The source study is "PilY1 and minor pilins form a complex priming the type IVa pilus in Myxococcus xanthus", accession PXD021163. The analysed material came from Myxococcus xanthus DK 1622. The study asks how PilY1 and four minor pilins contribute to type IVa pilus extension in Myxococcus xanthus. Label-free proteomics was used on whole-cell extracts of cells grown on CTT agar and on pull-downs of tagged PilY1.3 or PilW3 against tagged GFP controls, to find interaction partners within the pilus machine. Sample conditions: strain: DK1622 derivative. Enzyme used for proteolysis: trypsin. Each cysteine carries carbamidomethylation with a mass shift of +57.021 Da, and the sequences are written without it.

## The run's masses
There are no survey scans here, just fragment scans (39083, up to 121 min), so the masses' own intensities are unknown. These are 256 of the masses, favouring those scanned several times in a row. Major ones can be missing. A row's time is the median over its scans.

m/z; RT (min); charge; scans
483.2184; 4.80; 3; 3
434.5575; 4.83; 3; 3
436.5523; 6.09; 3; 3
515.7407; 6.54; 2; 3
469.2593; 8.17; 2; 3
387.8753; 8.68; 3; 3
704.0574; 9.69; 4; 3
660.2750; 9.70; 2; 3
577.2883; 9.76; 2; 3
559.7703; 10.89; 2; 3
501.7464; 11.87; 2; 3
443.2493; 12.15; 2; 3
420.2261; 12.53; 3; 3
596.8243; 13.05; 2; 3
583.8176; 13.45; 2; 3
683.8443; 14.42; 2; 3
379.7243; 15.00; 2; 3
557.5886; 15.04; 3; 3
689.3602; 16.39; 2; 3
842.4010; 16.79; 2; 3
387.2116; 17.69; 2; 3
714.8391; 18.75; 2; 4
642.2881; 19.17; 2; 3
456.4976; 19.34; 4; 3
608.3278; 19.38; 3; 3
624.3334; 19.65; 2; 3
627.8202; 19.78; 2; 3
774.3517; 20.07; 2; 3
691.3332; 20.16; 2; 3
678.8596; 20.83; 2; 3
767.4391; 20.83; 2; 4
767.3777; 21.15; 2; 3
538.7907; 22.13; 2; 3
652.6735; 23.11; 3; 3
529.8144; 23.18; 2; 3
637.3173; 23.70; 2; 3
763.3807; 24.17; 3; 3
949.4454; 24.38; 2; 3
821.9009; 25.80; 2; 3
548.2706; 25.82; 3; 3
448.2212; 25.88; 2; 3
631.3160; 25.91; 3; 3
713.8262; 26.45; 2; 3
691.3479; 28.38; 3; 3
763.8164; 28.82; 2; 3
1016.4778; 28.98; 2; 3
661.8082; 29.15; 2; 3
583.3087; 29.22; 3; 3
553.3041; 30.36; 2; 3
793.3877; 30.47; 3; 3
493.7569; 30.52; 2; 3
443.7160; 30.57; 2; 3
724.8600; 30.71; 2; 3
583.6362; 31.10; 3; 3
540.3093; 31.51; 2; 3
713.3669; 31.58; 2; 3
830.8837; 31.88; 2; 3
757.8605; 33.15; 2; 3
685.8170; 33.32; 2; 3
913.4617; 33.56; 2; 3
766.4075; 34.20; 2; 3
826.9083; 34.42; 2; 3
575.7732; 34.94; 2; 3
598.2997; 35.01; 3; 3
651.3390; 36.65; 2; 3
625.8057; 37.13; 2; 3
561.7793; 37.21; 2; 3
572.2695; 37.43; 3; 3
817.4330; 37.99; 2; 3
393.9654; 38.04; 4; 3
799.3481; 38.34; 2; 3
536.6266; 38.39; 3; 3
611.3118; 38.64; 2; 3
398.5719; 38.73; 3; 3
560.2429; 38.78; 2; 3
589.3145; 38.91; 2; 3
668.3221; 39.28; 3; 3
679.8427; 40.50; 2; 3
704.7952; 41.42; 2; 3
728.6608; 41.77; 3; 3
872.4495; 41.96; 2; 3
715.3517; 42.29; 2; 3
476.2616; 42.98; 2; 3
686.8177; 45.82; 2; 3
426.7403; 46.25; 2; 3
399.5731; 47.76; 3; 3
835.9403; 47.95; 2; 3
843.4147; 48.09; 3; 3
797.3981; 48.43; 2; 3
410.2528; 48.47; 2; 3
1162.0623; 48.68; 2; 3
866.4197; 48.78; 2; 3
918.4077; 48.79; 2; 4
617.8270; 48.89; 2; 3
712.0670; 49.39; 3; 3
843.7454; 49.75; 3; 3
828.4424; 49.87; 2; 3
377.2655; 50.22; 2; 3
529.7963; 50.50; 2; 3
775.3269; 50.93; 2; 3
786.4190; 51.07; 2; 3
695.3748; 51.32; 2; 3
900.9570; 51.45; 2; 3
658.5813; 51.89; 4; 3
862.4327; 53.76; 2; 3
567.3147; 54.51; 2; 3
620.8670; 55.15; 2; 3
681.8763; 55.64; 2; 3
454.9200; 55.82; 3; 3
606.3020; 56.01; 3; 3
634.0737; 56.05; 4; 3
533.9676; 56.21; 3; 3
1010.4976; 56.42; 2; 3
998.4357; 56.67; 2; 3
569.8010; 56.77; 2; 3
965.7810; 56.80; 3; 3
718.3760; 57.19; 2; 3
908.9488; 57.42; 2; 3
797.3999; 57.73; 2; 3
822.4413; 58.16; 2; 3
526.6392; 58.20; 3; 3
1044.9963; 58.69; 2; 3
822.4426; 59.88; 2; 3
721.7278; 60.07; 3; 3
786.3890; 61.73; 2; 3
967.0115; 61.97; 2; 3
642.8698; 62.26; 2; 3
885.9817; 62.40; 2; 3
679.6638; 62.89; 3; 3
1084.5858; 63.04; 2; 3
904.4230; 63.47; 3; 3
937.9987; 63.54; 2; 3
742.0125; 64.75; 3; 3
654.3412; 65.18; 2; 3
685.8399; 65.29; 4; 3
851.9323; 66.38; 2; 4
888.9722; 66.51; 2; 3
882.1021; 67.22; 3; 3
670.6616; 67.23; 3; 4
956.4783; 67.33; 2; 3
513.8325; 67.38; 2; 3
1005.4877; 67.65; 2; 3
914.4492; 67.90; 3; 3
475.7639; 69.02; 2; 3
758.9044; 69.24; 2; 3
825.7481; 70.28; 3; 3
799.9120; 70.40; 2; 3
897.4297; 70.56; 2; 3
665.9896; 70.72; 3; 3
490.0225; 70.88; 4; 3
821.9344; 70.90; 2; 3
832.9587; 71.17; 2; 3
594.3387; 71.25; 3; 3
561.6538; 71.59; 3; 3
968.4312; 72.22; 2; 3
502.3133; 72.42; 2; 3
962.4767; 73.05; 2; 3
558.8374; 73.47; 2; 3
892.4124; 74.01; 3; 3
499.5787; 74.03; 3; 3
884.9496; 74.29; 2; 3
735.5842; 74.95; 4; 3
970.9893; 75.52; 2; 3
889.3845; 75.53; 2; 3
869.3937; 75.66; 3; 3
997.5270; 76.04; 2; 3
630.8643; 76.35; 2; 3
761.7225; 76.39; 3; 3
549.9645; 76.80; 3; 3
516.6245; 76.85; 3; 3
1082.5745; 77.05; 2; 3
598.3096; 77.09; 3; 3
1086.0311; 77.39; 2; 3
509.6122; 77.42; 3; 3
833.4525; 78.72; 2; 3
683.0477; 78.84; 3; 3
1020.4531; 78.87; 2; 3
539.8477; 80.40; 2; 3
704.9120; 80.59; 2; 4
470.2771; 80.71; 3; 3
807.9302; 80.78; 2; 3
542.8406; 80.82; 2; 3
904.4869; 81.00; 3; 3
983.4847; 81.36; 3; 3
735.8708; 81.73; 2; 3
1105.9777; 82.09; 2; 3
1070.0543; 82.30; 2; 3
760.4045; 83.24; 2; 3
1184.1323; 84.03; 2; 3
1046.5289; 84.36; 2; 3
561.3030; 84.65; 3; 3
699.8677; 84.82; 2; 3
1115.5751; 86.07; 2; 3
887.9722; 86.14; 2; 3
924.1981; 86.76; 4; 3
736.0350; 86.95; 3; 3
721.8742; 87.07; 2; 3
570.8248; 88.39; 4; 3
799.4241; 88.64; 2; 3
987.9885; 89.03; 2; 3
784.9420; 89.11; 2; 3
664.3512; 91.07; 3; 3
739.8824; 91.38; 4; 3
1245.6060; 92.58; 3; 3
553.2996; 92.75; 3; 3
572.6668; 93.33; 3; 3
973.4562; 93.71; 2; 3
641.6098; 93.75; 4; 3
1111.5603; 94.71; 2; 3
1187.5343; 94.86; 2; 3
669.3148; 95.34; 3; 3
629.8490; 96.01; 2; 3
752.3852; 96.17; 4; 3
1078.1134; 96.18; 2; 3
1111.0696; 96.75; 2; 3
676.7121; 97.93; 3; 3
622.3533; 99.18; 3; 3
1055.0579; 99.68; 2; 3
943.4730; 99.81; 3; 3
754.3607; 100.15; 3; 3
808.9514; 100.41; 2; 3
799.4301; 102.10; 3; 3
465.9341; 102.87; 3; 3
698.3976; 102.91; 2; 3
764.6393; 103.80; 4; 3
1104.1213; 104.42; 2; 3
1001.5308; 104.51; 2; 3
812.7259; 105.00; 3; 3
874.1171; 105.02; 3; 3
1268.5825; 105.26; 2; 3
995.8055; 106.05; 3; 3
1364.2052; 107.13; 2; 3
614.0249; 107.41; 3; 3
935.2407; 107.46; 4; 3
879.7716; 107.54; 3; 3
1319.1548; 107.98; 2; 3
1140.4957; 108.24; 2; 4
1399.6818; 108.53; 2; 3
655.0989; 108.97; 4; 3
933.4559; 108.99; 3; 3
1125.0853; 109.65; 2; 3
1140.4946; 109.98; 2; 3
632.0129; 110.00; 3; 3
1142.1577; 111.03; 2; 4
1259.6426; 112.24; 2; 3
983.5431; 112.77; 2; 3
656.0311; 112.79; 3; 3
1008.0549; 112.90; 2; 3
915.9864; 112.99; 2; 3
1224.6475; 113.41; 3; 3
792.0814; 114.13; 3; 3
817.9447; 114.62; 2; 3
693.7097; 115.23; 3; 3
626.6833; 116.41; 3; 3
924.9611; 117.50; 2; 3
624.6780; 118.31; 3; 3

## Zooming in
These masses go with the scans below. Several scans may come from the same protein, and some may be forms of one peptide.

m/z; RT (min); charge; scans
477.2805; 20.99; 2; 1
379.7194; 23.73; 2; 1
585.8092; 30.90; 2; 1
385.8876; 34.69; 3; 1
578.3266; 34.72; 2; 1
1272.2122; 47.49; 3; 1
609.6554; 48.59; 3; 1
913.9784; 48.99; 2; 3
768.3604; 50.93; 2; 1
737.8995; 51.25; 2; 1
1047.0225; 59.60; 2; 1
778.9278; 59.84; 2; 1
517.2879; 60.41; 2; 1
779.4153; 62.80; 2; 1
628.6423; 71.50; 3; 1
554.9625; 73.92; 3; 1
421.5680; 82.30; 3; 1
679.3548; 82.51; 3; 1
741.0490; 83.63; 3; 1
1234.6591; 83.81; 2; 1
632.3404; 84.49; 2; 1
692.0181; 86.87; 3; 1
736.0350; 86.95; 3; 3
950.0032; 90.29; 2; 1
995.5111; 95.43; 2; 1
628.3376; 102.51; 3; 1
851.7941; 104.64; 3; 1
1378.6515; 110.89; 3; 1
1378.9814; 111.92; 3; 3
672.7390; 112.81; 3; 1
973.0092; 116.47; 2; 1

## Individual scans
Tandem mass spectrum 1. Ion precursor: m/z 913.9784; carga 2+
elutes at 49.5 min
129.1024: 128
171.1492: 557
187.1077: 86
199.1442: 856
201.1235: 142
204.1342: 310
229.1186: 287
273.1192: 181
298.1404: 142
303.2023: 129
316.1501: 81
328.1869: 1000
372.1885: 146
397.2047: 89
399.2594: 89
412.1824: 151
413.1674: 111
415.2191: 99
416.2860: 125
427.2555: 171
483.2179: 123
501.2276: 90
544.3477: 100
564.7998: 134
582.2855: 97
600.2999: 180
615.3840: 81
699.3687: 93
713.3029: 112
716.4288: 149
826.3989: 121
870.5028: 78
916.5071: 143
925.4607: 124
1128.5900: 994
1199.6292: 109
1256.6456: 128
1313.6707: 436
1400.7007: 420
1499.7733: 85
Candidate: VVEVSGGAPDAETAQLVGK (99%)
Protein: 5'-nucleotidase family protein (MXAN_2470, Q1D9I3)
Fragment assignments: b3 = 328.1869, y11 = 1128.5900, b2 = 199.1442, a2 = 171.1492, y14 = 1313.6707, y15 = 1400.7007, y2 = 204.1342, int. VE = 229.1186, int. SGGA = 273.1192, b4 = 427.2555, y7 = 716.4288, y9 = 916.5071, int. VE-28 = 201.1235, int. EVS-18 = 298.1404, y11^2 = 564.7998, y3 = 303.2023, y1-18 = 129.1024, y13 = 1256.6456, y4 = 416.2860, int. PDAE = 413.1674, y12 = 1199.6292, y5 = 544.3477, int. VEVS = 415.2191, b8 = 699.3687, y4-17 = 399.2594, y2-17 = 187.1077, y16 = 1499.7733, y6 = 615.3840, int. EVS = 316.1501

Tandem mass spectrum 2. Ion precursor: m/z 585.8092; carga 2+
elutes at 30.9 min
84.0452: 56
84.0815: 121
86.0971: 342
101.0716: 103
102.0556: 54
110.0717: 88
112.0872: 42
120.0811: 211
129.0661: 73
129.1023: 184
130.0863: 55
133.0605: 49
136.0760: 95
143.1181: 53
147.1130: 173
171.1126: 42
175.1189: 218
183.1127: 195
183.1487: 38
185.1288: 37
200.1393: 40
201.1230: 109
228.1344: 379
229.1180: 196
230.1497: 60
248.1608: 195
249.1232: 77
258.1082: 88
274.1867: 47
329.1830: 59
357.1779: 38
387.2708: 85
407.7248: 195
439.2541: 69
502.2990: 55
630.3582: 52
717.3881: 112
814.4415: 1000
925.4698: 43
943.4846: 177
Candidate: GAVEPSQDLVR (99%)
Protein: Acyl carrier protein (acp, Q1CXW9)
Fragment assignments: y7 = 814.4415, b3 = 228.1344, imm L/I = 86.0971, y1 = 175.1189, int. VE = 229.1180, y7^2 = 407.7248, y8 = 943.4846, y6 = 717.3881, int. VE-28 = 201.1230, a2 = 101.0716, y3 = 387.2708, b2 = 129.0661, a4 = 329.1830, imm E-18 = 84.0452, y4 = 502.2990, imm E = 102.0556, int. AV-28 = 143.1181, y5 = 630.3582, y2 = 274.1867, y8-18 = 925.4698, int. AV = 171.1126, imm R-17 = 112.0872, a3 = 200.1393, b4 = 357.1779

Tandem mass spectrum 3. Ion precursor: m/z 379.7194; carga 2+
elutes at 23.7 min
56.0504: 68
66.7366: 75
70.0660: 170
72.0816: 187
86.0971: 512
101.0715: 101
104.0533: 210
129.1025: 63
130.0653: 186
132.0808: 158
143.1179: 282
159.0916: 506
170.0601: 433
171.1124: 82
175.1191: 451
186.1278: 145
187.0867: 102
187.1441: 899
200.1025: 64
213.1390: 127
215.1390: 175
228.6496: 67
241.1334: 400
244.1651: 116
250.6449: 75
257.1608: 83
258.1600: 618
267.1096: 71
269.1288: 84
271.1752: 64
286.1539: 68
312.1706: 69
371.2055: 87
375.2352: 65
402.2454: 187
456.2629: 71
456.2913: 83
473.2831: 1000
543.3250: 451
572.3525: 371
Candidate: WVAGAVR (99%)
Protein: 5'-nucleotidase family protein (MXAN_2470, Q1D9I3)
Fragment assignments: y5 = 473.2831, a2 = 258.1600, imm W = 159.0916, y1 = 175.1191, y6 = 572.3525, int. VA-28 = 143.1179, imm V = 72.0816, y4 = 402.2454, parent-17^2 = 371.2055, y2-17 = 257.1608, int. VA = 171.1124, b2 = 286.1539, int. AGA = 200.1025

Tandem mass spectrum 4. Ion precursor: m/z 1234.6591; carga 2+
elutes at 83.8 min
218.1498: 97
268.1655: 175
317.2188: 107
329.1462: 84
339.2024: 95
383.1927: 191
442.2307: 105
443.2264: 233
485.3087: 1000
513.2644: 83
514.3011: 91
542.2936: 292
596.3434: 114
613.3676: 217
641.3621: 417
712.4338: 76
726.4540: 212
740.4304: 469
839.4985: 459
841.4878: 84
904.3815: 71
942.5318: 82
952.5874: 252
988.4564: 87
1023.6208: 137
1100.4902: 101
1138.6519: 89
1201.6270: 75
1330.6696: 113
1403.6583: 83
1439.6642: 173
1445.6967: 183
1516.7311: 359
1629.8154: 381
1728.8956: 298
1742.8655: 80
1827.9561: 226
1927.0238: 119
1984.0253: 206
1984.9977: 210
Candidate: KAGADVVVVLADECVTDLQPAVAK (99%)
Protein: 5'-nucleotidase family protein (MXAN_2470, Q1D9I3)
Fragment assignments: y5 = 485.3087, b8 = 740.4304, b9 = 839.4985, b7 = 641.3621, y15 = 1629.8154, y14 = 1516.7311, y16 = 1728.8956, b6 = 542.2936, b10 = 952.5874, b5 = 443.2264, y17 = 1827.9561, y6 = 613.3676, y7 = 726.4540, b19 = 1984.0253, y13 = 1445.6967, int. PAV = 268.1655, b11 = 1023.6208, y18 = 1927.0238, y6-17 = 596.3434, y12 = 1330.6696, y3 = 317.2188, y2 = 218.1498, int. LQP = 339.2024, a6 = 514.3011, b12 = 1138.6519, y9 = 942.5318, b17 = 1742.8655, a8 = 712.4338, y11 = 1201.6270

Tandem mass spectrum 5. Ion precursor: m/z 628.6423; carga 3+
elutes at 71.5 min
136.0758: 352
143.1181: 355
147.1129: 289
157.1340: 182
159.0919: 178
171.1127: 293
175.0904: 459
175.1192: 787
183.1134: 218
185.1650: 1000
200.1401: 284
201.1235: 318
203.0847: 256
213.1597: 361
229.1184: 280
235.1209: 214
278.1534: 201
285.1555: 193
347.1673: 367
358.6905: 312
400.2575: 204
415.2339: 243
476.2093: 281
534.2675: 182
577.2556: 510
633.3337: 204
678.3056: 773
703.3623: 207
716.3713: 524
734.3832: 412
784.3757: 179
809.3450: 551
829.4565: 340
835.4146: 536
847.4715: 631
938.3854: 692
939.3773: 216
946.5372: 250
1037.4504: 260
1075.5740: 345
Candidate: HPGLEVTLVEMTTEGDR (99%)
Protein: Porphobilinogen deaminase (hemC, Q1D8Z8)
Fragment assignments: int. LV-28 = 185.1650, y1 = 175.1192, y6 = 678.3056, y8 = 938.3854, b8 = 847.4715, y7 = 809.3450, b7-18 = 716.3713, y5 = 577.2556, b7 = 734.3832, y3 = 347.1673, int. LV = 213.1597, int. GL-28 = 143.1181, b10 = 1075.5740, b8-18 = 829.4565, int. VT = 201.1235, b7-18^2 = 358.6905, int. GL = 171.1127, y4 = 476.2093, int. EV = 229.1184, y9 = 1037.4504, b9 = 946.5372, b8-18^2 = 415.2339, int. VT-18 = 183.1134, b2 = 235.1209, b6 = 633.3337, b5 = 534.2675

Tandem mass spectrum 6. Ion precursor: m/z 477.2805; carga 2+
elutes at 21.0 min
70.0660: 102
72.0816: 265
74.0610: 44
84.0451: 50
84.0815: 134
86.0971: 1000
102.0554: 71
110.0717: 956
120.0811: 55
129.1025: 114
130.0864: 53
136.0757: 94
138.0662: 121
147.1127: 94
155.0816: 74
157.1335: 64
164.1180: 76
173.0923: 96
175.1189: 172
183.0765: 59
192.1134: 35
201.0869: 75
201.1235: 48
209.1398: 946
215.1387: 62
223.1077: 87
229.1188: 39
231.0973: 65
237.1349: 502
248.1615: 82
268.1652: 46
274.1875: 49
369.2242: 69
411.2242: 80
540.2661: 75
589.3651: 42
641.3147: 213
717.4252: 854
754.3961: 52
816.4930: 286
Candidate: HVGALLTSR (99%)
Protein: Porphobilinogen deaminase (hemC, Q1D8Z8)
Fragment assignments: imm L/I = 86.0971, imm H = 110.0717, a2 = 209.1398, y7 = 717.4252, b2 = 237.1349, y8 = 816.4930, imm V = 72.0816, y1 = 175.1189, int. LT = 215.1387, imm T = 74.0610, y5 = 589.3651
Further peaks fit a co-eluting peptide: EAITEYTK, 2+, precursor 477.74. Ions: y1 = 147.1127, b2 = 201.0869, y2 = 248.1615, y3 = 411.2242, y4 = 540.2661, y5 = 641.3147, y6 = 754.3961

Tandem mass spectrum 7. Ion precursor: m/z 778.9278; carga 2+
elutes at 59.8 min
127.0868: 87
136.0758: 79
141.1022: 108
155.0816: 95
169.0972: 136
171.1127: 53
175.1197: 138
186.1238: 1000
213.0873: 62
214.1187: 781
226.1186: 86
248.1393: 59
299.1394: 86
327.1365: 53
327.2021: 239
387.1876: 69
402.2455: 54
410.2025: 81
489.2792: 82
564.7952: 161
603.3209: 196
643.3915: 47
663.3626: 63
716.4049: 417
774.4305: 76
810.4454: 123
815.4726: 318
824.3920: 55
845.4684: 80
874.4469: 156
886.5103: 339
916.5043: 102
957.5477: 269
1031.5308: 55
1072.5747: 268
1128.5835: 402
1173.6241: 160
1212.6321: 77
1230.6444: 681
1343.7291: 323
Candidate: NVLGTDAAVLNSGGIR (90%)
Protein: 5'-nucleotidase family protein (MXAN_2470, Q1D9I3)
Fragment assignments: a2 = 186.1238, b2 = 214.1187, y13 = 1230.6444, y7 = 716.4049, y9 = 886.5103, y14 = 1343.7291, y8 = 815.4726, y10 = 957.5477, y11 = 1072.5747, b3 = 327.2021, y6 = 603.3209, y12 = 1173.6241, y1 = 175.1197, y5 = 489.2792, b13 = 1212.6321, int. LGTD = 387.1876, y14-18^2 = 663.3626, y4 = 402.2455, int. LG = 171.1127
Further peaks fit a co-eluting peptide: TTGPAPDAAMLNQLR, 2+, precursor 778.40. Ions: y5 = 643.3915, y6 = 774.4305, y7 = 845.4684, y8 = 916.5043, y9 = 1031.5308, y10 = 1128.5835

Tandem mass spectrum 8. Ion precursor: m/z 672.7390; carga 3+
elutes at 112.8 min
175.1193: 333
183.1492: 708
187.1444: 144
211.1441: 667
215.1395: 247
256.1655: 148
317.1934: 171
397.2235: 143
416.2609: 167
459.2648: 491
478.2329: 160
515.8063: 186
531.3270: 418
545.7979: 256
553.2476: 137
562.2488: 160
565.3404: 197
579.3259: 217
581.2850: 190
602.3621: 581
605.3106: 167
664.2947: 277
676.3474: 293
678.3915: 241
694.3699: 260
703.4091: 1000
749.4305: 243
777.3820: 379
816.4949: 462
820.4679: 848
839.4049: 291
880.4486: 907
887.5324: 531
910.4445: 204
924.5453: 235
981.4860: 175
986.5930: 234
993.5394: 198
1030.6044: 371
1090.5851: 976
Candidate: GLSHALVAAPLVALTATLAAR (99%)
Protein: Hydrolase (MXAN_5486, Q1D144)
Fragment assignments: y7 = 703.4091, b9 = 820.4679, int. PL-28 = 183.1492, int. PL = 211.1441, y6 = 602.3621, y9 = 887.5324, b10^2 = 459.2648, y8 = 816.4949, y5 = 531.3270, b11 = 1030.6044, y1 = 175.1193, int. LT = 215.1395, b8 = 749.4305, b7 = 678.3915, y10 = 986.5930, b6 = 579.3259, b12^2 = 565.3404, b11^2 = 515.8063, y3 = 317.1934, int. LAA = 256.1655, int. LT-28 = 187.1444
Further peaks fit a co-eluting peptide: KLTEPELLLAAYAEVMAR, 3+, precursor 673.37. Ions: y5 = 605.3106, y6 = 676.3474, y7 = 839.4049, y8 = 910.4445, b8 = 924.5453, y9 = 981.4860

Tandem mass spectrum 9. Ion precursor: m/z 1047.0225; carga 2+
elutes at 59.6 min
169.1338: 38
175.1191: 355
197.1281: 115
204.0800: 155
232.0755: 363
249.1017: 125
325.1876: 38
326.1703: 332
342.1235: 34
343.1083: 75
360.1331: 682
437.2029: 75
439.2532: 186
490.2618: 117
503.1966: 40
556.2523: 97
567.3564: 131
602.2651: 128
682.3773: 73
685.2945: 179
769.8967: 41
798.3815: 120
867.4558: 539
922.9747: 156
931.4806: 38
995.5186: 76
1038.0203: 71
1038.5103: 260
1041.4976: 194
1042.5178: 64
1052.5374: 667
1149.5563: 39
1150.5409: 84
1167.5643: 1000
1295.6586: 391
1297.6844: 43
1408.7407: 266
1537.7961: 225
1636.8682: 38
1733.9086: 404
Candidate: CAQPVELKDGATSFVSLDR (99%)
Protein: 5'-nucleotidase family protein (MXAN_2470, Q1D9I3)
Fragment assignments: y11 = 1167.5643, b3 = 360.1331, y10 = 1052.5374, y16^2 = 867.4558, y16 = 1733.9086, y12 = 1295.6586, b2 = 232.0755, y1 = 175.1191, int. PVE = 326.1703, y13 = 1408.7407, parent-17^2 = 1038.5103, y14 = 1537.7961, b9 = 1041.4976, int. PVEL = 439.2532, b6 = 685.2945, y17-17^2 = 922.9747, a2 = 204.0800, b7 = 798.3815, y4 = 490.2618, int. PV = 197.1281, b5 = 556.2523, y11-17 = 1150.5409, y9 = 995.5186, b3-17 = 343.1083, int. PVELKD = 682.3773, parent-18^2 = 1038.0203, y11-18 = 1149.5563, int. PV-28 = 169.1338, y15 = 1636.8682, int. QPV = 325.1876, y17^2 = 931.4806, b3-18 = 342.1235

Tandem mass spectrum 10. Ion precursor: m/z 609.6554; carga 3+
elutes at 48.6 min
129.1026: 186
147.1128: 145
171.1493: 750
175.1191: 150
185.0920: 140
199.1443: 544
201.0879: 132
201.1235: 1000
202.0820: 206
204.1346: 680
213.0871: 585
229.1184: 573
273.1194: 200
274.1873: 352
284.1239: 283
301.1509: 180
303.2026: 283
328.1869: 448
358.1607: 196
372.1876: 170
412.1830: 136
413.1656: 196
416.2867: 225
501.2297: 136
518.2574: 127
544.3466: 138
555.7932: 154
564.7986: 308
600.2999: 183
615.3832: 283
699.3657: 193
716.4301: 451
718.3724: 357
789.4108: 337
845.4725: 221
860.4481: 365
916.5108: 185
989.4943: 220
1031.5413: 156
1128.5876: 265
Same neutral mass as scan 1, in a different charge state. Recurring here: scan 1's y3, y4, y5, y6, y7, y9, y11 and y11^2.
Candidate: VVEVSGGAPDAETAQLVGK (99%)
Protein: 5'-nucleotidase family protein (MXAN_2470, Q1D9I3)
Fragment assignments: int. VE-28 = 201.1235, a2 = 171.1493, y2 = 204.1346, int. PD = 213.0871, int. VE = 229.1184, b2 = 199.1443, y7 = 716.4301, b3 = 328.1869, y11^2 = 564.7986, int. APD = 284.1239, y6 = 615.3832, y3 = 303.2026, y11 = 1128.5876, y4 = 416.2867, y8 = 845.4725, int. SGG = 202.0820, int. SGGA = 273.1194, int. PDAE = 413.1656, b8 = 699.3657, y1-18 = 129.1026, y9 = 916.5108, int. TAQ = 301.1509, y10 = 1031.5413, y11-18^2 = 555.7932, y1 = 147.1128, int. PD-28 = 185.0920, y5 = 544.3466, int. AE = 201.0879

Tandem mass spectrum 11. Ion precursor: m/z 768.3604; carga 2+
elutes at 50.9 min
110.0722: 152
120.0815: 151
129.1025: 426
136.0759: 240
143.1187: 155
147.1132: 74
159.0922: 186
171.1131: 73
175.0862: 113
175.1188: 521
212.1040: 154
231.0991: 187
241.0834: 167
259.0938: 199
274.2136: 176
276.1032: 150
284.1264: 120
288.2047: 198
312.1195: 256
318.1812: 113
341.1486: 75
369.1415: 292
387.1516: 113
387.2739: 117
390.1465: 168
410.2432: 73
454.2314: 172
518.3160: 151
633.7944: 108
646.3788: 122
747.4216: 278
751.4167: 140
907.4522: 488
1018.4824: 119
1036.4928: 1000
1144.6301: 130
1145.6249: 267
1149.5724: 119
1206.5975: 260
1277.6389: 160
Candidate: EEAGIECTQMVLR (99%)
Protein: Mutator mutT protein (mutT, Q1D5H7)
Fragment assignments: y8 = 1036.4928, y1 = 175.1188, y7 = 907.4522, b4-18 = 369.1415, y6 = 747.4216, y10 = 1206.5975, b3-18 = 312.1195, b2 = 259.0938, y2 = 288.2047, a2 = 231.0991, y7^2 = 454.2314, int. CTQ = 390.1465, b2-18 = 241.0834, y11 = 1277.6389, int. GI-28 = 143.1187, y4 = 518.3160, y5 = 646.3788, y8-18 = 1018.4824, y9 = 1149.5724, y3 = 387.2739, b4 = 387.1516, int. GI = 171.1131

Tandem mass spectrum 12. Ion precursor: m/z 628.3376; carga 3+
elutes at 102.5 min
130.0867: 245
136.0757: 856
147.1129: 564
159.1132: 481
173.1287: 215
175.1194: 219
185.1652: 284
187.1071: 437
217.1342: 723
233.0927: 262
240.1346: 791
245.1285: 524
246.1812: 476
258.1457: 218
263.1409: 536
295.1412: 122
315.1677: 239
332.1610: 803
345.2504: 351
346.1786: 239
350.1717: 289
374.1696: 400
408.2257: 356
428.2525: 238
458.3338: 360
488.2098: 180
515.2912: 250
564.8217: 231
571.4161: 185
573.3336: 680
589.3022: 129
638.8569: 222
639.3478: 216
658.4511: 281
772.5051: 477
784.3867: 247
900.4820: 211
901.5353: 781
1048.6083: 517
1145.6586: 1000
Candidate: GSIYSVMPFENSLLVVK (99%)
Protein: 5'-nucleotidase family protein (MXAN_2470, Q1D9I3)
Fragment assignments: y10 = 1145.6586, imm Y = 136.0757, int. YSV-18 = 332.1610, b3-18 = 240.1346, y8 = 901.5353, int. PF-28 = 217.1342, y10^2 = 573.3336, y1 = 147.1129, int. PF = 245.1285, y9 = 1048.6083, int. SV-28 = 159.1132, y2 = 246.1812, int. SV = 187.1071, int. PFE = 374.1696, y4 = 458.3338, y3 = 345.2504, int. YSV = 350.1717, y6 = 658.4511, y1-17 = 130.0867, int. NSL = 315.1677, int. NSLL = 428.2525, y10-17^2 = 564.8217, y11^2 = 638.8569, b3 = 258.1457, y3^2 = 173.1287, y5 = 571.4161, b6-18 = 589.3022

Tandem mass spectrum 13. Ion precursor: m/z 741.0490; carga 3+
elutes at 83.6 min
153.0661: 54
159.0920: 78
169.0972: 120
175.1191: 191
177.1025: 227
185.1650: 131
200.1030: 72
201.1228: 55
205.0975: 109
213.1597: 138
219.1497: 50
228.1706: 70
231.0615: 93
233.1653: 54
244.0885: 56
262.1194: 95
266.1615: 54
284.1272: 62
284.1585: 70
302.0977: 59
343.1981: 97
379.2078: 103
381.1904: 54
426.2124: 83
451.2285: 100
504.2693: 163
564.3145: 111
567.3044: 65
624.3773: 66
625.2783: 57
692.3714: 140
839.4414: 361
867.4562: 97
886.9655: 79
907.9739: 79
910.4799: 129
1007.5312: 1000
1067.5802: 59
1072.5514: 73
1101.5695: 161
Candidate: VKDPALAGDLSM(ox)PAFQIFER (99%)
Protein: 5'-nucleotidase family protein (MXAN_2470, Q1D9I3)
Fragment assignments: y8 = 1007.5312, y6 = 839.4414, y1 = 175.1191, y8^2 = 504.2693, y5 = 692.3714, y7 = 910.4799, int. PA = 169.0972, y4 = 564.3145, y3 = 451.2285, b3 = 343.1981, b9 = 867.4562, b2 = 228.1706, b6 = 624.3773, b11 = 1067.5802, int. LS = 201.1228

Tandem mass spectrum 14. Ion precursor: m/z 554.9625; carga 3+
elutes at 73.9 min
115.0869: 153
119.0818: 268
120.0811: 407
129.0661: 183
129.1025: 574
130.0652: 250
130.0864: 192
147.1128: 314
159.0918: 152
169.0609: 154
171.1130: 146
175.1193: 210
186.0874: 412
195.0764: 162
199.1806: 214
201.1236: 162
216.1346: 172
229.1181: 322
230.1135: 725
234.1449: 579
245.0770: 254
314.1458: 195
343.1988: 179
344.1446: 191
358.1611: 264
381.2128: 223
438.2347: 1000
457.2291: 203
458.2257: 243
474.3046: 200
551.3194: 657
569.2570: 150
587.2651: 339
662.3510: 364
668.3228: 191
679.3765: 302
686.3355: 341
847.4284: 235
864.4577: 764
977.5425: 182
Candidate: TQLDEVLGQQIGFSK (99%)
Protein: 5'-nucleotidase family protein (MXAN_2470, Q1D9I3)
Fragment assignments: y4 = 438.2347, y8 = 864.4577, b2 = 230.1135, y5 = 551.3194, y2 = 234.1449, y1-18 = 129.1025, int. GQ = 186.0874, imm F = 120.0811, y6-17 = 662.3510, b6 = 686.3355, b5 = 587.2651, int. LD = 229.1181, y1 = 147.1128, y6 = 679.3765, int. LDE = 358.1611, int. DE = 245.0770, b4 = 458.2257, y8-17 = 847.4284, y3 = 381.2128, int. LDEV = 457.2291, int. GQQ = 314.1458, y1-17 = 130.0864, int. DEV = 344.1446, b6-18 = 668.3228, y9 = 977.5425, b3 = 343.1988, y2-18 = 216.1346, int. LD-28 = 201.1236, b5-18 = 569.2570, int. LG = 171.1130

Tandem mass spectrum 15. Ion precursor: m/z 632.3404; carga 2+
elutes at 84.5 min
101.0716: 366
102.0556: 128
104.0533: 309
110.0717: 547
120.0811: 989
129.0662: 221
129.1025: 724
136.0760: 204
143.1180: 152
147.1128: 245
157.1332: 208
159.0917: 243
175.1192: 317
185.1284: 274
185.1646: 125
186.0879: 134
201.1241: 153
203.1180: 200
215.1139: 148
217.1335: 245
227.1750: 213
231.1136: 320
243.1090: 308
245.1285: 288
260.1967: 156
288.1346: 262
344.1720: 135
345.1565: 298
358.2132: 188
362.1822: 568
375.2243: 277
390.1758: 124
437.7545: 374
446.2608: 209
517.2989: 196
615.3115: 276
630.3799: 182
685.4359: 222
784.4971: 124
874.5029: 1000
Candidate: GAGGFPFLAAN(deam)LK (99%)
Protein: 5'-nucleotidase family protein (MXAN_2470, Q1D9I3)
Fragment assignments: y8 = 874.5029, imm F = 120.0811, y1-18 = 129.1025, a5 = 362.1822, y8^2 = 437.7545, a2 = 101.0716, b4 = 243.1090, int. FP = 245.1285, y3 = 375.2243, int. PFLAAN(deam) = 615.3115, int. LA = 185.1284, int. FP-28 = 217.1335, y1 = 147.1128, b2 = 129.0662, y4 = 446.2608, int. LA-28 = 157.1332, y5 = 517.2989, int. PFL = 358.2132, y6 = 630.3799, y2 = 260.1967, a4 = 215.1139, b3 = 186.0879, b5 = 390.1758

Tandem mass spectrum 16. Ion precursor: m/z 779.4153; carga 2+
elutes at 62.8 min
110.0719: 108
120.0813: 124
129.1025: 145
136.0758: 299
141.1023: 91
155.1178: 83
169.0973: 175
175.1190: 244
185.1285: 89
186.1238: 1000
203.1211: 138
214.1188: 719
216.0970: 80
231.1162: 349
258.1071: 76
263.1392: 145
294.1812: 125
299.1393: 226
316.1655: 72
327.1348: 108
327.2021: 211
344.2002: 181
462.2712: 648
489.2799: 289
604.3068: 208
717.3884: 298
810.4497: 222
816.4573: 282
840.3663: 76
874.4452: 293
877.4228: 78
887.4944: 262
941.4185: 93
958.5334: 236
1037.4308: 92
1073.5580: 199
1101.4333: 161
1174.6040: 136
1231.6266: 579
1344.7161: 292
Against scan 7, this peptide measures about 0.97 Da heavier. Shared peaks include scan 7's b2, b3, y1 and y5. Moved by the same mass: scan 7's y6 to 604.3068, y7 to 717.3884, y8 to 816.4573, y9 to 887.4944, y10 to 958.5334.
Candidate: NVLGTDAAVLN(deam)SGGIR (99%)
Protein: 5'-nucleotidase family protein (MXAN_2470, Q1D9I3)
Fragment assignments: a2 = 186.1238, b2 = 214.1188, y13 = 1231.6266, y7 = 717.3884, y14 = 1344.7161, y5 = 489.2799, y8 = 816.4573, y9 = 887.4944, y1 = 175.1190, y10 = 958.5334, b3 = 327.2021, y6 = 604.3068, y11 = 1073.5580, y12 = 1174.6040, int. DAA = 258.1071

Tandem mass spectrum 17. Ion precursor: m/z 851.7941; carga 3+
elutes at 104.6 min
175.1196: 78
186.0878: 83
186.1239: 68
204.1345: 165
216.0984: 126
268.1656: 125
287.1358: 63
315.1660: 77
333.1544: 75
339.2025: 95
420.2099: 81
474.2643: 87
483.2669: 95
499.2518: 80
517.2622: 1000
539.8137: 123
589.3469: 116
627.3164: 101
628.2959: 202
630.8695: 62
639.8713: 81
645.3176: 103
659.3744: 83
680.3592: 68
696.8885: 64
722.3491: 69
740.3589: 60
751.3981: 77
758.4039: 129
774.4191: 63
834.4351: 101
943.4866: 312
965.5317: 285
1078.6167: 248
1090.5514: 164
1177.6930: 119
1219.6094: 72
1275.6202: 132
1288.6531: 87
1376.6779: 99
Candidate: APVAPSEVTLLVTGGAFGQLQPSEGK (99%)
Protein: 5'-nucleotidase family protein (MXAN_2470, Q1D9I3)
Fragment assignments: y5 = 517.2622, y9 = 943.4866, b10 = 965.5317, b11 = 1078.6167, y6-17 = 628.2959, y2 = 204.1345, y10 = 1090.5514, y7 = 758.4039, int. TGG = 216.0984, b3 = 268.1656, b12 = 1177.6930, y6 = 645.3176, b9-18 = 834.4351, y6-18 = 627.3164, y14 = 1376.6779, b4 = 339.2025, int. GQ = 186.0878, y4 = 420.2099, y5-18 = 499.2518, y3-18 = 315.1660, b8 = 751.3981, int. FGQ = 333.1544, y2-18 = 186.1239, int. TGGA = 287.1358

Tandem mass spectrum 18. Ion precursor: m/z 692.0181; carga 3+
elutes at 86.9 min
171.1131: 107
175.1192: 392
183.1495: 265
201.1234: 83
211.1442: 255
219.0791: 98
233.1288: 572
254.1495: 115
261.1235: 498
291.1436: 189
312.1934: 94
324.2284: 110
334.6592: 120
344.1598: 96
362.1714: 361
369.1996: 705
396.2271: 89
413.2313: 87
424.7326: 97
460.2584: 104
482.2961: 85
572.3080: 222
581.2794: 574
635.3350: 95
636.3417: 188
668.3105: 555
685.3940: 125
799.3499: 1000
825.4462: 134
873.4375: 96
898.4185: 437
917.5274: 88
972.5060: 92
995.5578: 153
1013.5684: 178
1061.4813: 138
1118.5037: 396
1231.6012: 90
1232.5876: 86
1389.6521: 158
Candidate: PYTPIIGTLGYVMSPDGHR (99%)
Protein: Mutator mutT protein (mutT, Q1D5H7)
Fragment assignments: y7 = 799.3499, y3 = 369.1996, y5 = 581.2794, a2 = 233.1288, y6 = 668.3105, b2 = 261.1235, y8 = 898.4185, y10 = 1118.5037, y1 = 175.1192, b3 = 362.1714, int. PI-28 = 183.1495, int. PI = 211.1442, b5 = 572.3080, y5^2 = 291.1436, b10 = 1013.5684, y13 = 1389.6521, b10-18 = 995.5578, y9 = 1061.4813, b8-18 = 825.4462, b6 = 685.3940, y6^2 = 334.6592, int. PII = 324.2284, int. IG = 171.1131, int. MS = 219.0791, b3-18 = 344.1598, int. TPI = 312.1934, int. PIIGT = 482.2961

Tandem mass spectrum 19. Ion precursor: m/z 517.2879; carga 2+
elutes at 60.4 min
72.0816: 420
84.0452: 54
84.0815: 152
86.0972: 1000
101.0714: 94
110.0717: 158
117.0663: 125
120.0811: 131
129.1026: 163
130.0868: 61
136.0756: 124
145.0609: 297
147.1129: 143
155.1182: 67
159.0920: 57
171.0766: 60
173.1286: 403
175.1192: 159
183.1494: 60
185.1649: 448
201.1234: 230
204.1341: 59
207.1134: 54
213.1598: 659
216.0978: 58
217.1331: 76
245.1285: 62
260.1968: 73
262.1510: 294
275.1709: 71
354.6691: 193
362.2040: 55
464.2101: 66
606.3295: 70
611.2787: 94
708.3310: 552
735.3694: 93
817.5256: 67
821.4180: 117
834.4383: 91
Candidate: VLLPFSDSR (99%)
Protein: Hydrolase (MXAN_5486, Q1D144)
Fragment assignments: imm L/I = 86.0972, b2 = 213.1598, y6 = 708.3310, a2 = 185.1649, imm V = 72.0816, y2 = 262.1510, y6^2 = 354.6691, y1 = 175.1192, imm F = 120.0811, y7 = 821.4180, y5 = 611.2787, int. PF-28 = 217.1331, y4 = 464.2101, int. PF = 245.1285
Further peaks fit a co-eluting peptide: SLVEMLSAGK, 2+, precursor 517.78. Ions: y1 = 147.1129, b2 = 201.1234, y2 = 204.1341, y3 = 275.1709, y4 = 362.2040, y6 = 606.3295, y7 = 735.3694, y8 = 834.4383

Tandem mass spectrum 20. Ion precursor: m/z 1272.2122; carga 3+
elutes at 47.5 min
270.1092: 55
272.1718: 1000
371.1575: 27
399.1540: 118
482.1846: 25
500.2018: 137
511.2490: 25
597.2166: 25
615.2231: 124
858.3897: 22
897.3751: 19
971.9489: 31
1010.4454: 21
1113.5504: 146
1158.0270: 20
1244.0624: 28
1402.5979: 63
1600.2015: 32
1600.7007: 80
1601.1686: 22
Candidate: no reliable match

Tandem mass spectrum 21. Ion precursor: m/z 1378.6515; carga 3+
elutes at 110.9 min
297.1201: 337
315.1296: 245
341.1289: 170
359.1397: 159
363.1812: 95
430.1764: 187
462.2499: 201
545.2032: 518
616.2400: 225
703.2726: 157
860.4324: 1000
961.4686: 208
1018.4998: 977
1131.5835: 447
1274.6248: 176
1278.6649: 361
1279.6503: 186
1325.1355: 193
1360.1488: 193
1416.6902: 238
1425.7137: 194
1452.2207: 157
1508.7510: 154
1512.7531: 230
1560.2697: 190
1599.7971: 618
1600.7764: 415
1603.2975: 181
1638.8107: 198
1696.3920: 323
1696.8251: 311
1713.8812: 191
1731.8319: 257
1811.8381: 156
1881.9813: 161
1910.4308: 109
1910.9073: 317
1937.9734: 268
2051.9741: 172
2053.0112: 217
Candidate: EGQPTCADASTLALATGDHWNGPAISSFFLGTPTAEVMGR (90%)
Protein: 5'-nucleotidase family protein (MXAN_2470, Q1D9I3)
Fragment assignments: y8 = 860.4324, y10 = 1018.4998, y15 = 1599.7971, int. PTCAD = 545.2032, y11 = 1131.5835, y12 = 1278.6649, b3-18 = 297.1201, y19 = 1937.9734, b3 = 315.1296, y27^2 = 1416.6902, y14 = 1512.7531, int. PTCADA = 616.2400, y9 = 961.4686, y4 = 462.2499, y13 = 1425.7137, y26^2 = 1360.1488, int. PTCA = 430.1764, int. PTC-18 = 341.1289, int. PTC = 359.1397, y28^2 = 1452.2207, y29^2 = 1508.7510, y37^2 = 1910.4308, y3 = 363.1812

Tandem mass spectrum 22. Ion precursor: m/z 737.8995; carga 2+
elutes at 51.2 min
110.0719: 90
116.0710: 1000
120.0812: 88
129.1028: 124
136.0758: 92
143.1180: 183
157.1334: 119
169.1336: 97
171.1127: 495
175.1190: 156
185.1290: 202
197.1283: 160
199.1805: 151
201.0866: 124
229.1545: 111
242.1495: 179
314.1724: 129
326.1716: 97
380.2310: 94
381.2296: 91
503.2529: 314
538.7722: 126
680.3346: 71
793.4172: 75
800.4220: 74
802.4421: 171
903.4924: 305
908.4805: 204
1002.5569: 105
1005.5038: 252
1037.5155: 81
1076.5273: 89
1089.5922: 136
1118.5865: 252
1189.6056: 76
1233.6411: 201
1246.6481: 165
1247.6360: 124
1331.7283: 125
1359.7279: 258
Candidate: VAAPVEPRPEEALP (90%)
Protein: Acyl carrier protein (acp, Q1CXW9)
Fragment assignments: y1 = 116.0710, b2 = 171.1127, b13 = 1359.7279, y10-18 = 1118.5865, y8 = 908.4805, int. AL = 185.1290, y11 = 1233.6411, a2 = 143.1180, b3 = 242.1495, b8-18 = 802.4421, b12 = 1246.6481, int. PV = 197.1283, int. EAL = 314.1724, a13 = 1331.7283, int. EA = 201.0866, int. AL-28 = 157.1334, y2 = 229.1545, int. PV-28 = 169.1336, int. PVE = 326.1716, y9 = 1037.5155, y7-18 = 793.4172, int. PRPEEA = 680.3346

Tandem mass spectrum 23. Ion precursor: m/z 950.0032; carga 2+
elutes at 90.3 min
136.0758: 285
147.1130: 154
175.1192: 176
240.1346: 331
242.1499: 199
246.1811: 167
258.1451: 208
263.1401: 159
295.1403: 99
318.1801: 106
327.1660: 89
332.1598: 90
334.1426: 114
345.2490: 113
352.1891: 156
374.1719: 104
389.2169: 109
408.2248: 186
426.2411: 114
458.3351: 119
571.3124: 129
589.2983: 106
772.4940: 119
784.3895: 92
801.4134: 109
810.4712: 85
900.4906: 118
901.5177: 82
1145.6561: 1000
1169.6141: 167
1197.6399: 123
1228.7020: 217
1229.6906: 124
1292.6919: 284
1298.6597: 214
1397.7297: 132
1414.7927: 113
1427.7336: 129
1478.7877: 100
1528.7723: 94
Compared with scan 12, this peptide measures about 16.00 Da heavier. Recurring here: that scan's b3, y1, y2, y3, y4 and y10.
Candidate: GSIYSVM(ox)PFENSLLVVK (99%)
Protein: 5'-nucleotidase family protein (MXAN_2470, Q1D9I3)
Fragment assignments: y10 = 1145.6561, b3-18 = 240.1346, imm Y = 136.0758, y11 = 1292.6919, b3 = 258.1451, y2 = 246.1811, y1 = 147.1130, y4 = 458.3351, y7 = 772.4940, int. SVM(ox) = 334.1426, y13-64 = 1414.7927, y3 = 345.2490, b6-18 = 589.2983, int. PFE = 374.1719, y13 = 1478.7877

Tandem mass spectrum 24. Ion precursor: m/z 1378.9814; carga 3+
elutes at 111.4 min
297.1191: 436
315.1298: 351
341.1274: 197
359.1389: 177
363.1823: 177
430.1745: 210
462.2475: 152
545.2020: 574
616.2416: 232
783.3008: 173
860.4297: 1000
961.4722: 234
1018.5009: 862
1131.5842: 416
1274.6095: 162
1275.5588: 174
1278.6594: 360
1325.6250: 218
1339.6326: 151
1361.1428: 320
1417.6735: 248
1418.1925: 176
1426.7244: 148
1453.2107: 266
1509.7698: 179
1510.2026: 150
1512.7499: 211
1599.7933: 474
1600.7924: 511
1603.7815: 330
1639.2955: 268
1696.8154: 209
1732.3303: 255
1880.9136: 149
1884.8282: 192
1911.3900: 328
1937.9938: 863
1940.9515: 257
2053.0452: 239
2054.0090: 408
Relative to scan 21, this peptide measures about 0.99 Da heavier. Shared peaks include that scan's y8, y9, y10, y11, y12, y14, y15 and y19.
Candidate: EGQPTCADASTLALATGDHWN(deam)GPAISSFFLGTPTAEVMGR (70%) / EGQPTCADASTLALATGDHWNGPAISSFFLGTPTAEVMGR selected as M+1 (5%)
The 1 Da shift has two readings: isotope or deamidation.
Protein: 5'-nucleotidase family protein (MXAN_2470, Q1D9I3), if the peptide is right
Fragment assignments (top candidate): y8 = 860.4297, y19 = 1937.9938, y10 = 1018.5009, int. PTCAD = 545.2020, y15 iso1 = 1600.7924, y15 = 1599.7933, b3-18 = 297.1191, y11 = 1131.5842, y12 = 1278.6594, b3 = 315.1298, y20 = 2053.0452, y9 = 961.4722, int. PTCADA = 616.2416, y14 = 1512.7499, int. PTCA = 430.1745, int. PTC-18 = 341.1274, int. PTC = 359.1389, y3 = 363.1823, y24^2 = 1274.6095, y4 = 462.2475

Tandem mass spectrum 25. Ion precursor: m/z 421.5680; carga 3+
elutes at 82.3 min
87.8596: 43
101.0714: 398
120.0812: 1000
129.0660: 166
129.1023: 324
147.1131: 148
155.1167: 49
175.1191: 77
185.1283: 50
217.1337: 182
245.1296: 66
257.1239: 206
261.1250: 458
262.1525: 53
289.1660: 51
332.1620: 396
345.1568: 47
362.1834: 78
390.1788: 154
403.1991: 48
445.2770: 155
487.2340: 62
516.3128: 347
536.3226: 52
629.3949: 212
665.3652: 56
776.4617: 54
Compared with scan 15, the neutral mass is about 0.98 Da lighter. Recurring here: scan 15's b2, b5 and y1. Shifted by that mass: that scan's y4 to 445.2770, y5 to 516.3128, y6 to 629.3949.
Candidate: GAGGFPFLAANLK (99%)
Protein: 5'-nucleotidase family protein (MXAN_2470, Q1D9I3)
Fragment assignments: imm F = 120.0812, a2 = 101.0714, y5 = 516.3128, y1-18 = 129.1023, y6 = 629.3949, int. AAN = 257.1239, int. FP-28 = 217.1337, b2 = 129.0660, y4 = 445.2770, b5 = 390.1788, y1 = 147.1131, a5 = 362.1834, int. FP = 245.1296, b6 = 487.2340, y7 = 776.4617, int. LA = 185.1283

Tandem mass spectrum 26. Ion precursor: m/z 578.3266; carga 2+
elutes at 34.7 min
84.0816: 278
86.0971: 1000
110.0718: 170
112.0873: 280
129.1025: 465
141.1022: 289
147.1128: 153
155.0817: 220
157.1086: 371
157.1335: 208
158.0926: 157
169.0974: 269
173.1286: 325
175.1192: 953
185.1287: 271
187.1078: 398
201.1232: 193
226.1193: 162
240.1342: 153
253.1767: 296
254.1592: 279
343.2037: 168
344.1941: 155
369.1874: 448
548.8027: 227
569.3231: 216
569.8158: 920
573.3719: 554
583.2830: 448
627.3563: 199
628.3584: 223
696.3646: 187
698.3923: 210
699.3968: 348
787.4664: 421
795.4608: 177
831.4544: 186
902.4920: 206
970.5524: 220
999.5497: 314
Candidate: RPDVDIVSVR (99%)
Protein: Porphobilinogen deaminase (hemC, Q1D8Z8)
Fragment assignments: imm L/I = 86.0971, y1 = 175.1192, parent-17^2 = 569.8158, y5 = 573.3719, b3 = 369.1874, b5 = 583.2830, y7 = 787.4664, int. VS = 187.1078, y1-18 = 157.1086, y9 = 999.5497, imm R-17 = 112.0873, b2 = 254.1592, int. VS-18 = 169.0974, parent-18^2 = 569.3231, y8 = 902.4920, b6 = 696.3646, y1-17 = 158.0926, y3-17 = 344.1941

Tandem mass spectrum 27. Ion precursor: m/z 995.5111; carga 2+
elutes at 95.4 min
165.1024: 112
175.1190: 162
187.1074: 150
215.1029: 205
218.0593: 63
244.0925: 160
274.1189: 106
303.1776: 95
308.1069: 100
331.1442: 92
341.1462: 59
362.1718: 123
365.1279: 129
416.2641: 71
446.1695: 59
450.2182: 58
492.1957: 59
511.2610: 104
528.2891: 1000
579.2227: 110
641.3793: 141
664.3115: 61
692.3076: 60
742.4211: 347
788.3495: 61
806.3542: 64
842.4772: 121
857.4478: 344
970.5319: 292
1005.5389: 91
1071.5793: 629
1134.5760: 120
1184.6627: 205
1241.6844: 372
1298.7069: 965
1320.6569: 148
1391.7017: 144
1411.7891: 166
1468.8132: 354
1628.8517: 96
Candidate: DVFCGLGGLTLDTLPQGAR (99%)
Protein: Porphobilinogen deaminase (hemC, Q1D8Z8)
Fragment assignments: y5 = 528.2891, y13 = 1298.7069, y10 = 1071.5793, y12 = 1241.6844, y15 = 1468.8132, y7 = 742.4211, y8 = 857.4478, y9 = 970.5319, b2 = 215.1029, y11 = 1184.6627, y14 = 1411.7891, y1 = 175.1190, a2 = 187.1074, y6 = 641.3793, int. FCG = 365.1279, b3 = 362.1718, b5 = 579.2227, y5-17 = 511.2610, int. FC = 308.1069, y16 = 1628.8517, y3 = 303.1776, int. CGL = 331.1442, b8 = 806.3542, int. CG = 218.0593, a6 = 664.3115, b6 = 692.3076

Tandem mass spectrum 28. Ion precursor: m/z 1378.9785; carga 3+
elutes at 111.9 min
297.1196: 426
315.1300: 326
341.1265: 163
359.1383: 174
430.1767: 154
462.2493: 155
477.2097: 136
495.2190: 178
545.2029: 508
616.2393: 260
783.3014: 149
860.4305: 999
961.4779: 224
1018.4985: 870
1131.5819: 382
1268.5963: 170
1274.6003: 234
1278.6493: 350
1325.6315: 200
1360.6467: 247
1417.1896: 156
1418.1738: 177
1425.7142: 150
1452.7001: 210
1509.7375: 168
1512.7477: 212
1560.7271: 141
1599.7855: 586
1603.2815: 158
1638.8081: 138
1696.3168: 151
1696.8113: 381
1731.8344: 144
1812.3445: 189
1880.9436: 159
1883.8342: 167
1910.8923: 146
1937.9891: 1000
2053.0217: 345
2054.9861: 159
Against scan 21, this peptide measures about 0.98 Da heavier. Shared peaks include that scan's y9, y10, y11, y12, y13, y14, y15 and y19. Shifted by that mass, divided by the ion's charge: scan 21's y26^2 to 1360.6467, y27^2 to 1417.1896, y28^2 to 1452.7001, y37^2 to 1910.8923.
Candidate: EGQPTCADASTLALATGDHWN(deam)GPAISSFFLGTPTAEVMGR (90%)
Protein: 5'-nucleotidase family protein (MXAN_2470, Q1D9I3)
Fragment assignments: y19 = 1937.9891, y8 = 860.4305, y10 = 1018.4985, y15 = 1599.7855, int. PTCAD = 545.2029, b3-18 = 297.1196, y11 = 1131.5819, y33^2 iso1 = 1696.8113, y12 = 1278.6493, y20 = 2053.0217, b3 = 315.1300, int. PTCADA = 616.2393, y26^2 = 1360.6467, y24^2 = 1274.6003, y9 = 961.4779, y14 = 1512.7477, y28^2 = 1452.7001, b5-18 = 495.2190, int. PTC = 359.1383, int. PTC-18 = 341.1265, y18 = 1880.9436, y31^2 = 1603.2815, y27^2 = 1417.1896, y4 = 462.2493, int. PTCA = 430.1767, y33^2 = 1696.3168, y13 = 1425.7142, y37^2 = 1910.8923, y34^2 = 1731.8344, y32^2 = 1638.8081

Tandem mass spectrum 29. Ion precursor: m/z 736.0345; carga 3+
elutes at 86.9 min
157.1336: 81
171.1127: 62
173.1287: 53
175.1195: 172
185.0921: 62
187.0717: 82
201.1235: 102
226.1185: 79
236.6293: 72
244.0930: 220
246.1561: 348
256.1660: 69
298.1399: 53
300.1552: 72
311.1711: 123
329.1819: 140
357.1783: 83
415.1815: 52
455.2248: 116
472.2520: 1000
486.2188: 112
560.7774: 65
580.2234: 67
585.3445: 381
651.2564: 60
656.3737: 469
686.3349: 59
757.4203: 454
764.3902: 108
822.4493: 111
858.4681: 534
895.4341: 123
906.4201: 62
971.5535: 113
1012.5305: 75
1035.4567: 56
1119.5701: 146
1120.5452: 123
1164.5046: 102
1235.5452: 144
Candidate: ADGLEVTGYEEALTTAIPEAR (99%)
Protein: 5'-nucleotidase family protein (MXAN_2470, Q1D9I3)
Fragment assignments: y4 = 472.2520, y8 = 858.4681, y6 = 656.3737, y7 = 757.4203, y2 = 246.1561, b3 = 244.0930, y1 = 175.1195, b12 = 1235.5452, a4 = 329.1819, y4-17 = 455.2248, y9 = 971.5535, b5 = 486.2188, int. VT = 201.1235, b11 = 1164.5046, b4 = 357.1783, b2 = 187.0717, int. GLE = 300.1552, y4^2 = 236.6293, b9 = 906.4201, int. GL = 171.1127, b7 = 686.3349, b10 = 1035.4567, int. PEA = 298.1399, int. VT-28 = 173.1287, int. DGLE = 415.1815

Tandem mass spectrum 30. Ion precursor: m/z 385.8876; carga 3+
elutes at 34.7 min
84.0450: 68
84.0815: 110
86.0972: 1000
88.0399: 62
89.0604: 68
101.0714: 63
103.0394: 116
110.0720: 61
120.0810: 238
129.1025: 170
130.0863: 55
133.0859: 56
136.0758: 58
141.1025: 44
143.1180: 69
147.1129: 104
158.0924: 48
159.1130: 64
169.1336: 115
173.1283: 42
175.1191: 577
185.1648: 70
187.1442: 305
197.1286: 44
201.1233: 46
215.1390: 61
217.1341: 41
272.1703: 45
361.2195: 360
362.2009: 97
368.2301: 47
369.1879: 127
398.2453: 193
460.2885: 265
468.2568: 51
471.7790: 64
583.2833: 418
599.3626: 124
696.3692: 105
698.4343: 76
Same neutral mass as scan 26, at another charge and at about the same time. Recurring here: scan 26's b3, b5, b6 and y1.
Candidate: RPDVDIVSVR (99%)
Protein: Porphobilinogen deaminase (hemC, Q1D8Z8)
Fragment assignments: imm L/I = 86.0972, y1 = 175.1191, b5 = 583.2833, y3 = 361.2195, y4 = 460.2885, b3 = 369.1879, b6 = 696.3692, imm D = 88.0399, b4 = 468.2568, y1-17 = 158.0924

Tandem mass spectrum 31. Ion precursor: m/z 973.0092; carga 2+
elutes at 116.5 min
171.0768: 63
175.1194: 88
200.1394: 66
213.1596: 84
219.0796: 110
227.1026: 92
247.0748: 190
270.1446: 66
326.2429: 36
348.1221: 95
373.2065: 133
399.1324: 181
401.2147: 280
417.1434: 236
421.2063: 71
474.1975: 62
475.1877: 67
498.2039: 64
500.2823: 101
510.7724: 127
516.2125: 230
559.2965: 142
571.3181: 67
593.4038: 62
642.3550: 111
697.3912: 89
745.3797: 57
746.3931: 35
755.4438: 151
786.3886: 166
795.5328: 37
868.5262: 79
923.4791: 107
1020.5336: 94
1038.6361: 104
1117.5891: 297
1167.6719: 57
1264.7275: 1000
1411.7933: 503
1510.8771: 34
Candidate: DMTSVFPEGLILAAVPER (99%)
Protein: Porphobilinogen deaminase (hemC, Q1D8Z8)
Fragment assignments: y12 = 1264.7275, y13 = 1411.7933, y3 = 401.2147, b4-18 = 417.1434, b5-18 = 516.2125, b2 = 247.0748, y7 = 755.4438, y6 = 642.3550, a2 = 219.0796, y10 = 1038.6361, y4 = 500.2823, b3 = 348.1221, int. PE = 227.1026, y13-18^2 = 697.3912, y1 = 175.1194, y8 = 868.5262, y5 = 571.3181, y11 = 1167.6719, y14 = 1510.8771

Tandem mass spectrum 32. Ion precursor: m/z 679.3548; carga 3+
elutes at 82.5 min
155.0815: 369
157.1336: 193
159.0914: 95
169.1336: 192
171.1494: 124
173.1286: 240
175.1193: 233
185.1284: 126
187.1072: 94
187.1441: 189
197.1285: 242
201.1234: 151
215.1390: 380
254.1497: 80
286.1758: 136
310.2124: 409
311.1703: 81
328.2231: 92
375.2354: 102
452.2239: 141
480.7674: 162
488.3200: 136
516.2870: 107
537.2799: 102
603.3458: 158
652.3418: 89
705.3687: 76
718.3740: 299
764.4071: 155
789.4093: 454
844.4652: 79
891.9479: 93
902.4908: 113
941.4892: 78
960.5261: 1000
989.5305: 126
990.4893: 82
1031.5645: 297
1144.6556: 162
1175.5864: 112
Candidate: GPVSQAHALGESLADDLLSR (99%)
Protein: Porphobilinogen deaminase (hemC, Q1D8Z8)
Fragment assignments: y7 = 789.4093, b2 = 155.0815, y6 = 718.3740, y1 = 175.1193, y5 = 603.3458, y4 = 488.3200, y9 = 989.5305, y8 = 902.4908, y11 = 1175.5864, y3 = 375.2354, y17^2 = 891.9479, b3 = 254.1497, y18^2 = 941.4892
Further peaks fit a co-eluting peptide: ITIAPVNIFAGSR, 2+, precursor 679.90. Ions: b2 = 215.1390, b3 = 328.2231, y5 = 537.2799, y7 = 764.4071, y9 = 960.5261, y10 = 1031.5645

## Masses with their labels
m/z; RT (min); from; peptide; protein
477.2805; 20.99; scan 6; HVGALLTSR; hemC
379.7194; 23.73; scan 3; WVAGAVR; 5'-nucleotidase family protein (Q1D9I3)
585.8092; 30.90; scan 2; GAVEPSQDLVR; acp
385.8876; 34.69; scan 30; RPDVDIVSVR; hemC
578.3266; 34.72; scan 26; RPDVDIVSVR; hemC
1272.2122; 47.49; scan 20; unlabelled; -
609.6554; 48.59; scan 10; VVEVSGGAPDAETAQLVGK; 5'-nucleotidase family protein (Q1D9I3)
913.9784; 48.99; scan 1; VVEVSGGAPDAETAQLVGK; 5'-nucleotidase family protein (Q1D9I3)
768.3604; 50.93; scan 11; EEAGIECTQMVLR; mutT
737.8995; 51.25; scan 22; VAAPVEPRPEEALP; acp
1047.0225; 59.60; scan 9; CAQPVELKDGATSFVSLDR; 5'-nucleotidase family protein (Q1D9I3)
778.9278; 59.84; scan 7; NVLGTDAAVLNSGGIR; 5'-nucleotidase family protein (Q1D9I3)
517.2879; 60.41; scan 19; VLLPFSDSR; Hydrolase (Q1D144)
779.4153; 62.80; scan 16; NVLGTDAAVLN(deam)SGGIR; 5'-nucleotidase family protein (Q1D9I3)
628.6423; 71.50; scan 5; HPGLEVTLVEMTTEGDR; hemC
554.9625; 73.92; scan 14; TQLDEVLGQQIGFSK; 5'-nucleotidase family protein (Q1D9I3)
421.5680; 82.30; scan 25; GAGGFPFLAANLK; 5'-nucleotidase family protein (Q1D9I3)
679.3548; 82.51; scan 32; GPVSQAHALGESLADDLLSR; hemC
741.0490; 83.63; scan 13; VKDPALAGDLSM(ox)PAFQIFER; 5'-nucleotidase family protein (Q1D9I3)
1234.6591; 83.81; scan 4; KAGADVVVVLADECVTDLQPAVAK; 5'-nucleotidase family protein (Q1D9I3)
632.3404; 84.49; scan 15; GAGGFPFLAAN(deam)LK; 5'-nucleotidase family protein (Q1D9I3)
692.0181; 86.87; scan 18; PYTPIIGTLGYVMSPDGHR; mutT
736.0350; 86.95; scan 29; ADGLEVTGYEEALTTAIPEAR; 5'-nucleotidase family protein (Q1D9I3)
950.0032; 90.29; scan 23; GSIYSVM(ox)PFENSLLVVK; 5'-nucleotidase family protein (Q1D9I3)
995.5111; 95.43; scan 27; DVFCGLGGLTLDTLPQGAR; hemC
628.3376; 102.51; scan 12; GSIYSVMPFENSLLVVK; 5'-nucleotidase family protein (Q1D9I3)
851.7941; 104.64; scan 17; APVAPSEVTLLVTGGAFGQLQPSEGK; 5'-nucleotidase family protein (Q1D9I3)
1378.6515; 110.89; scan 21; EGQPTCADASTLALATGDHWNGPAISSFFLGTPTAEVMGR; 5'-nucleotidase family protein (Q1D9I3)
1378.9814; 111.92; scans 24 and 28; EGQPTCADASTLALATGDHWN(deam)GPAISSFFLGTPTAEVMGR; 5'-nucleotidase family protein (Q1D9I3)
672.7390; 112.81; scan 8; GLSHALVAAPLVALTATLAAR; Hydrolase (Q1D144)
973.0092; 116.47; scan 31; DMTSVFPEGLILAAVPER; hemC

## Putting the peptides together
- Scans 1, 3, 4, 7, 9, 10, 12, 13, 14, 15, 16, 17, 21, 23, 25, 28 and 29: 12 peptides of 5'-nucleotidase family protein (MXAN_2470, Q1D9I3). These scans cover residues 46-71, 94-133, 158-190, 214-258, 272-290, 319-337, 340-354, 367-389 and 400-416 of its 513 residues. Scan 24 may belong here too.
- Scans 2 and 22: 2 peptides of Acyl carrier protein (acp, Q1CXW9). These scans cover residues 16-26 and 72-85 of its 85 residues.
- Scans 5, 6, 26, 27, 30, 31 and 32: 6 peptides of Porphobilinogen deaminase (hemC, Q1D8Z8). These scans cover residues 21-46, 83-100, 105-123, 139-148 and 277-296 of its 314 residues.
- Scans 8 and 19: 2 peptides of Hydrolase (MXAN_5486, Q1D144). These scans cover residues 68-88 and 124-132 of its 336 residues.
- Scans 11 and 18: 2 peptides of Mutator mutT protein (mutT, Q1D5H7). These scans cover residues 2-20 and 61-73 of its 162 residues.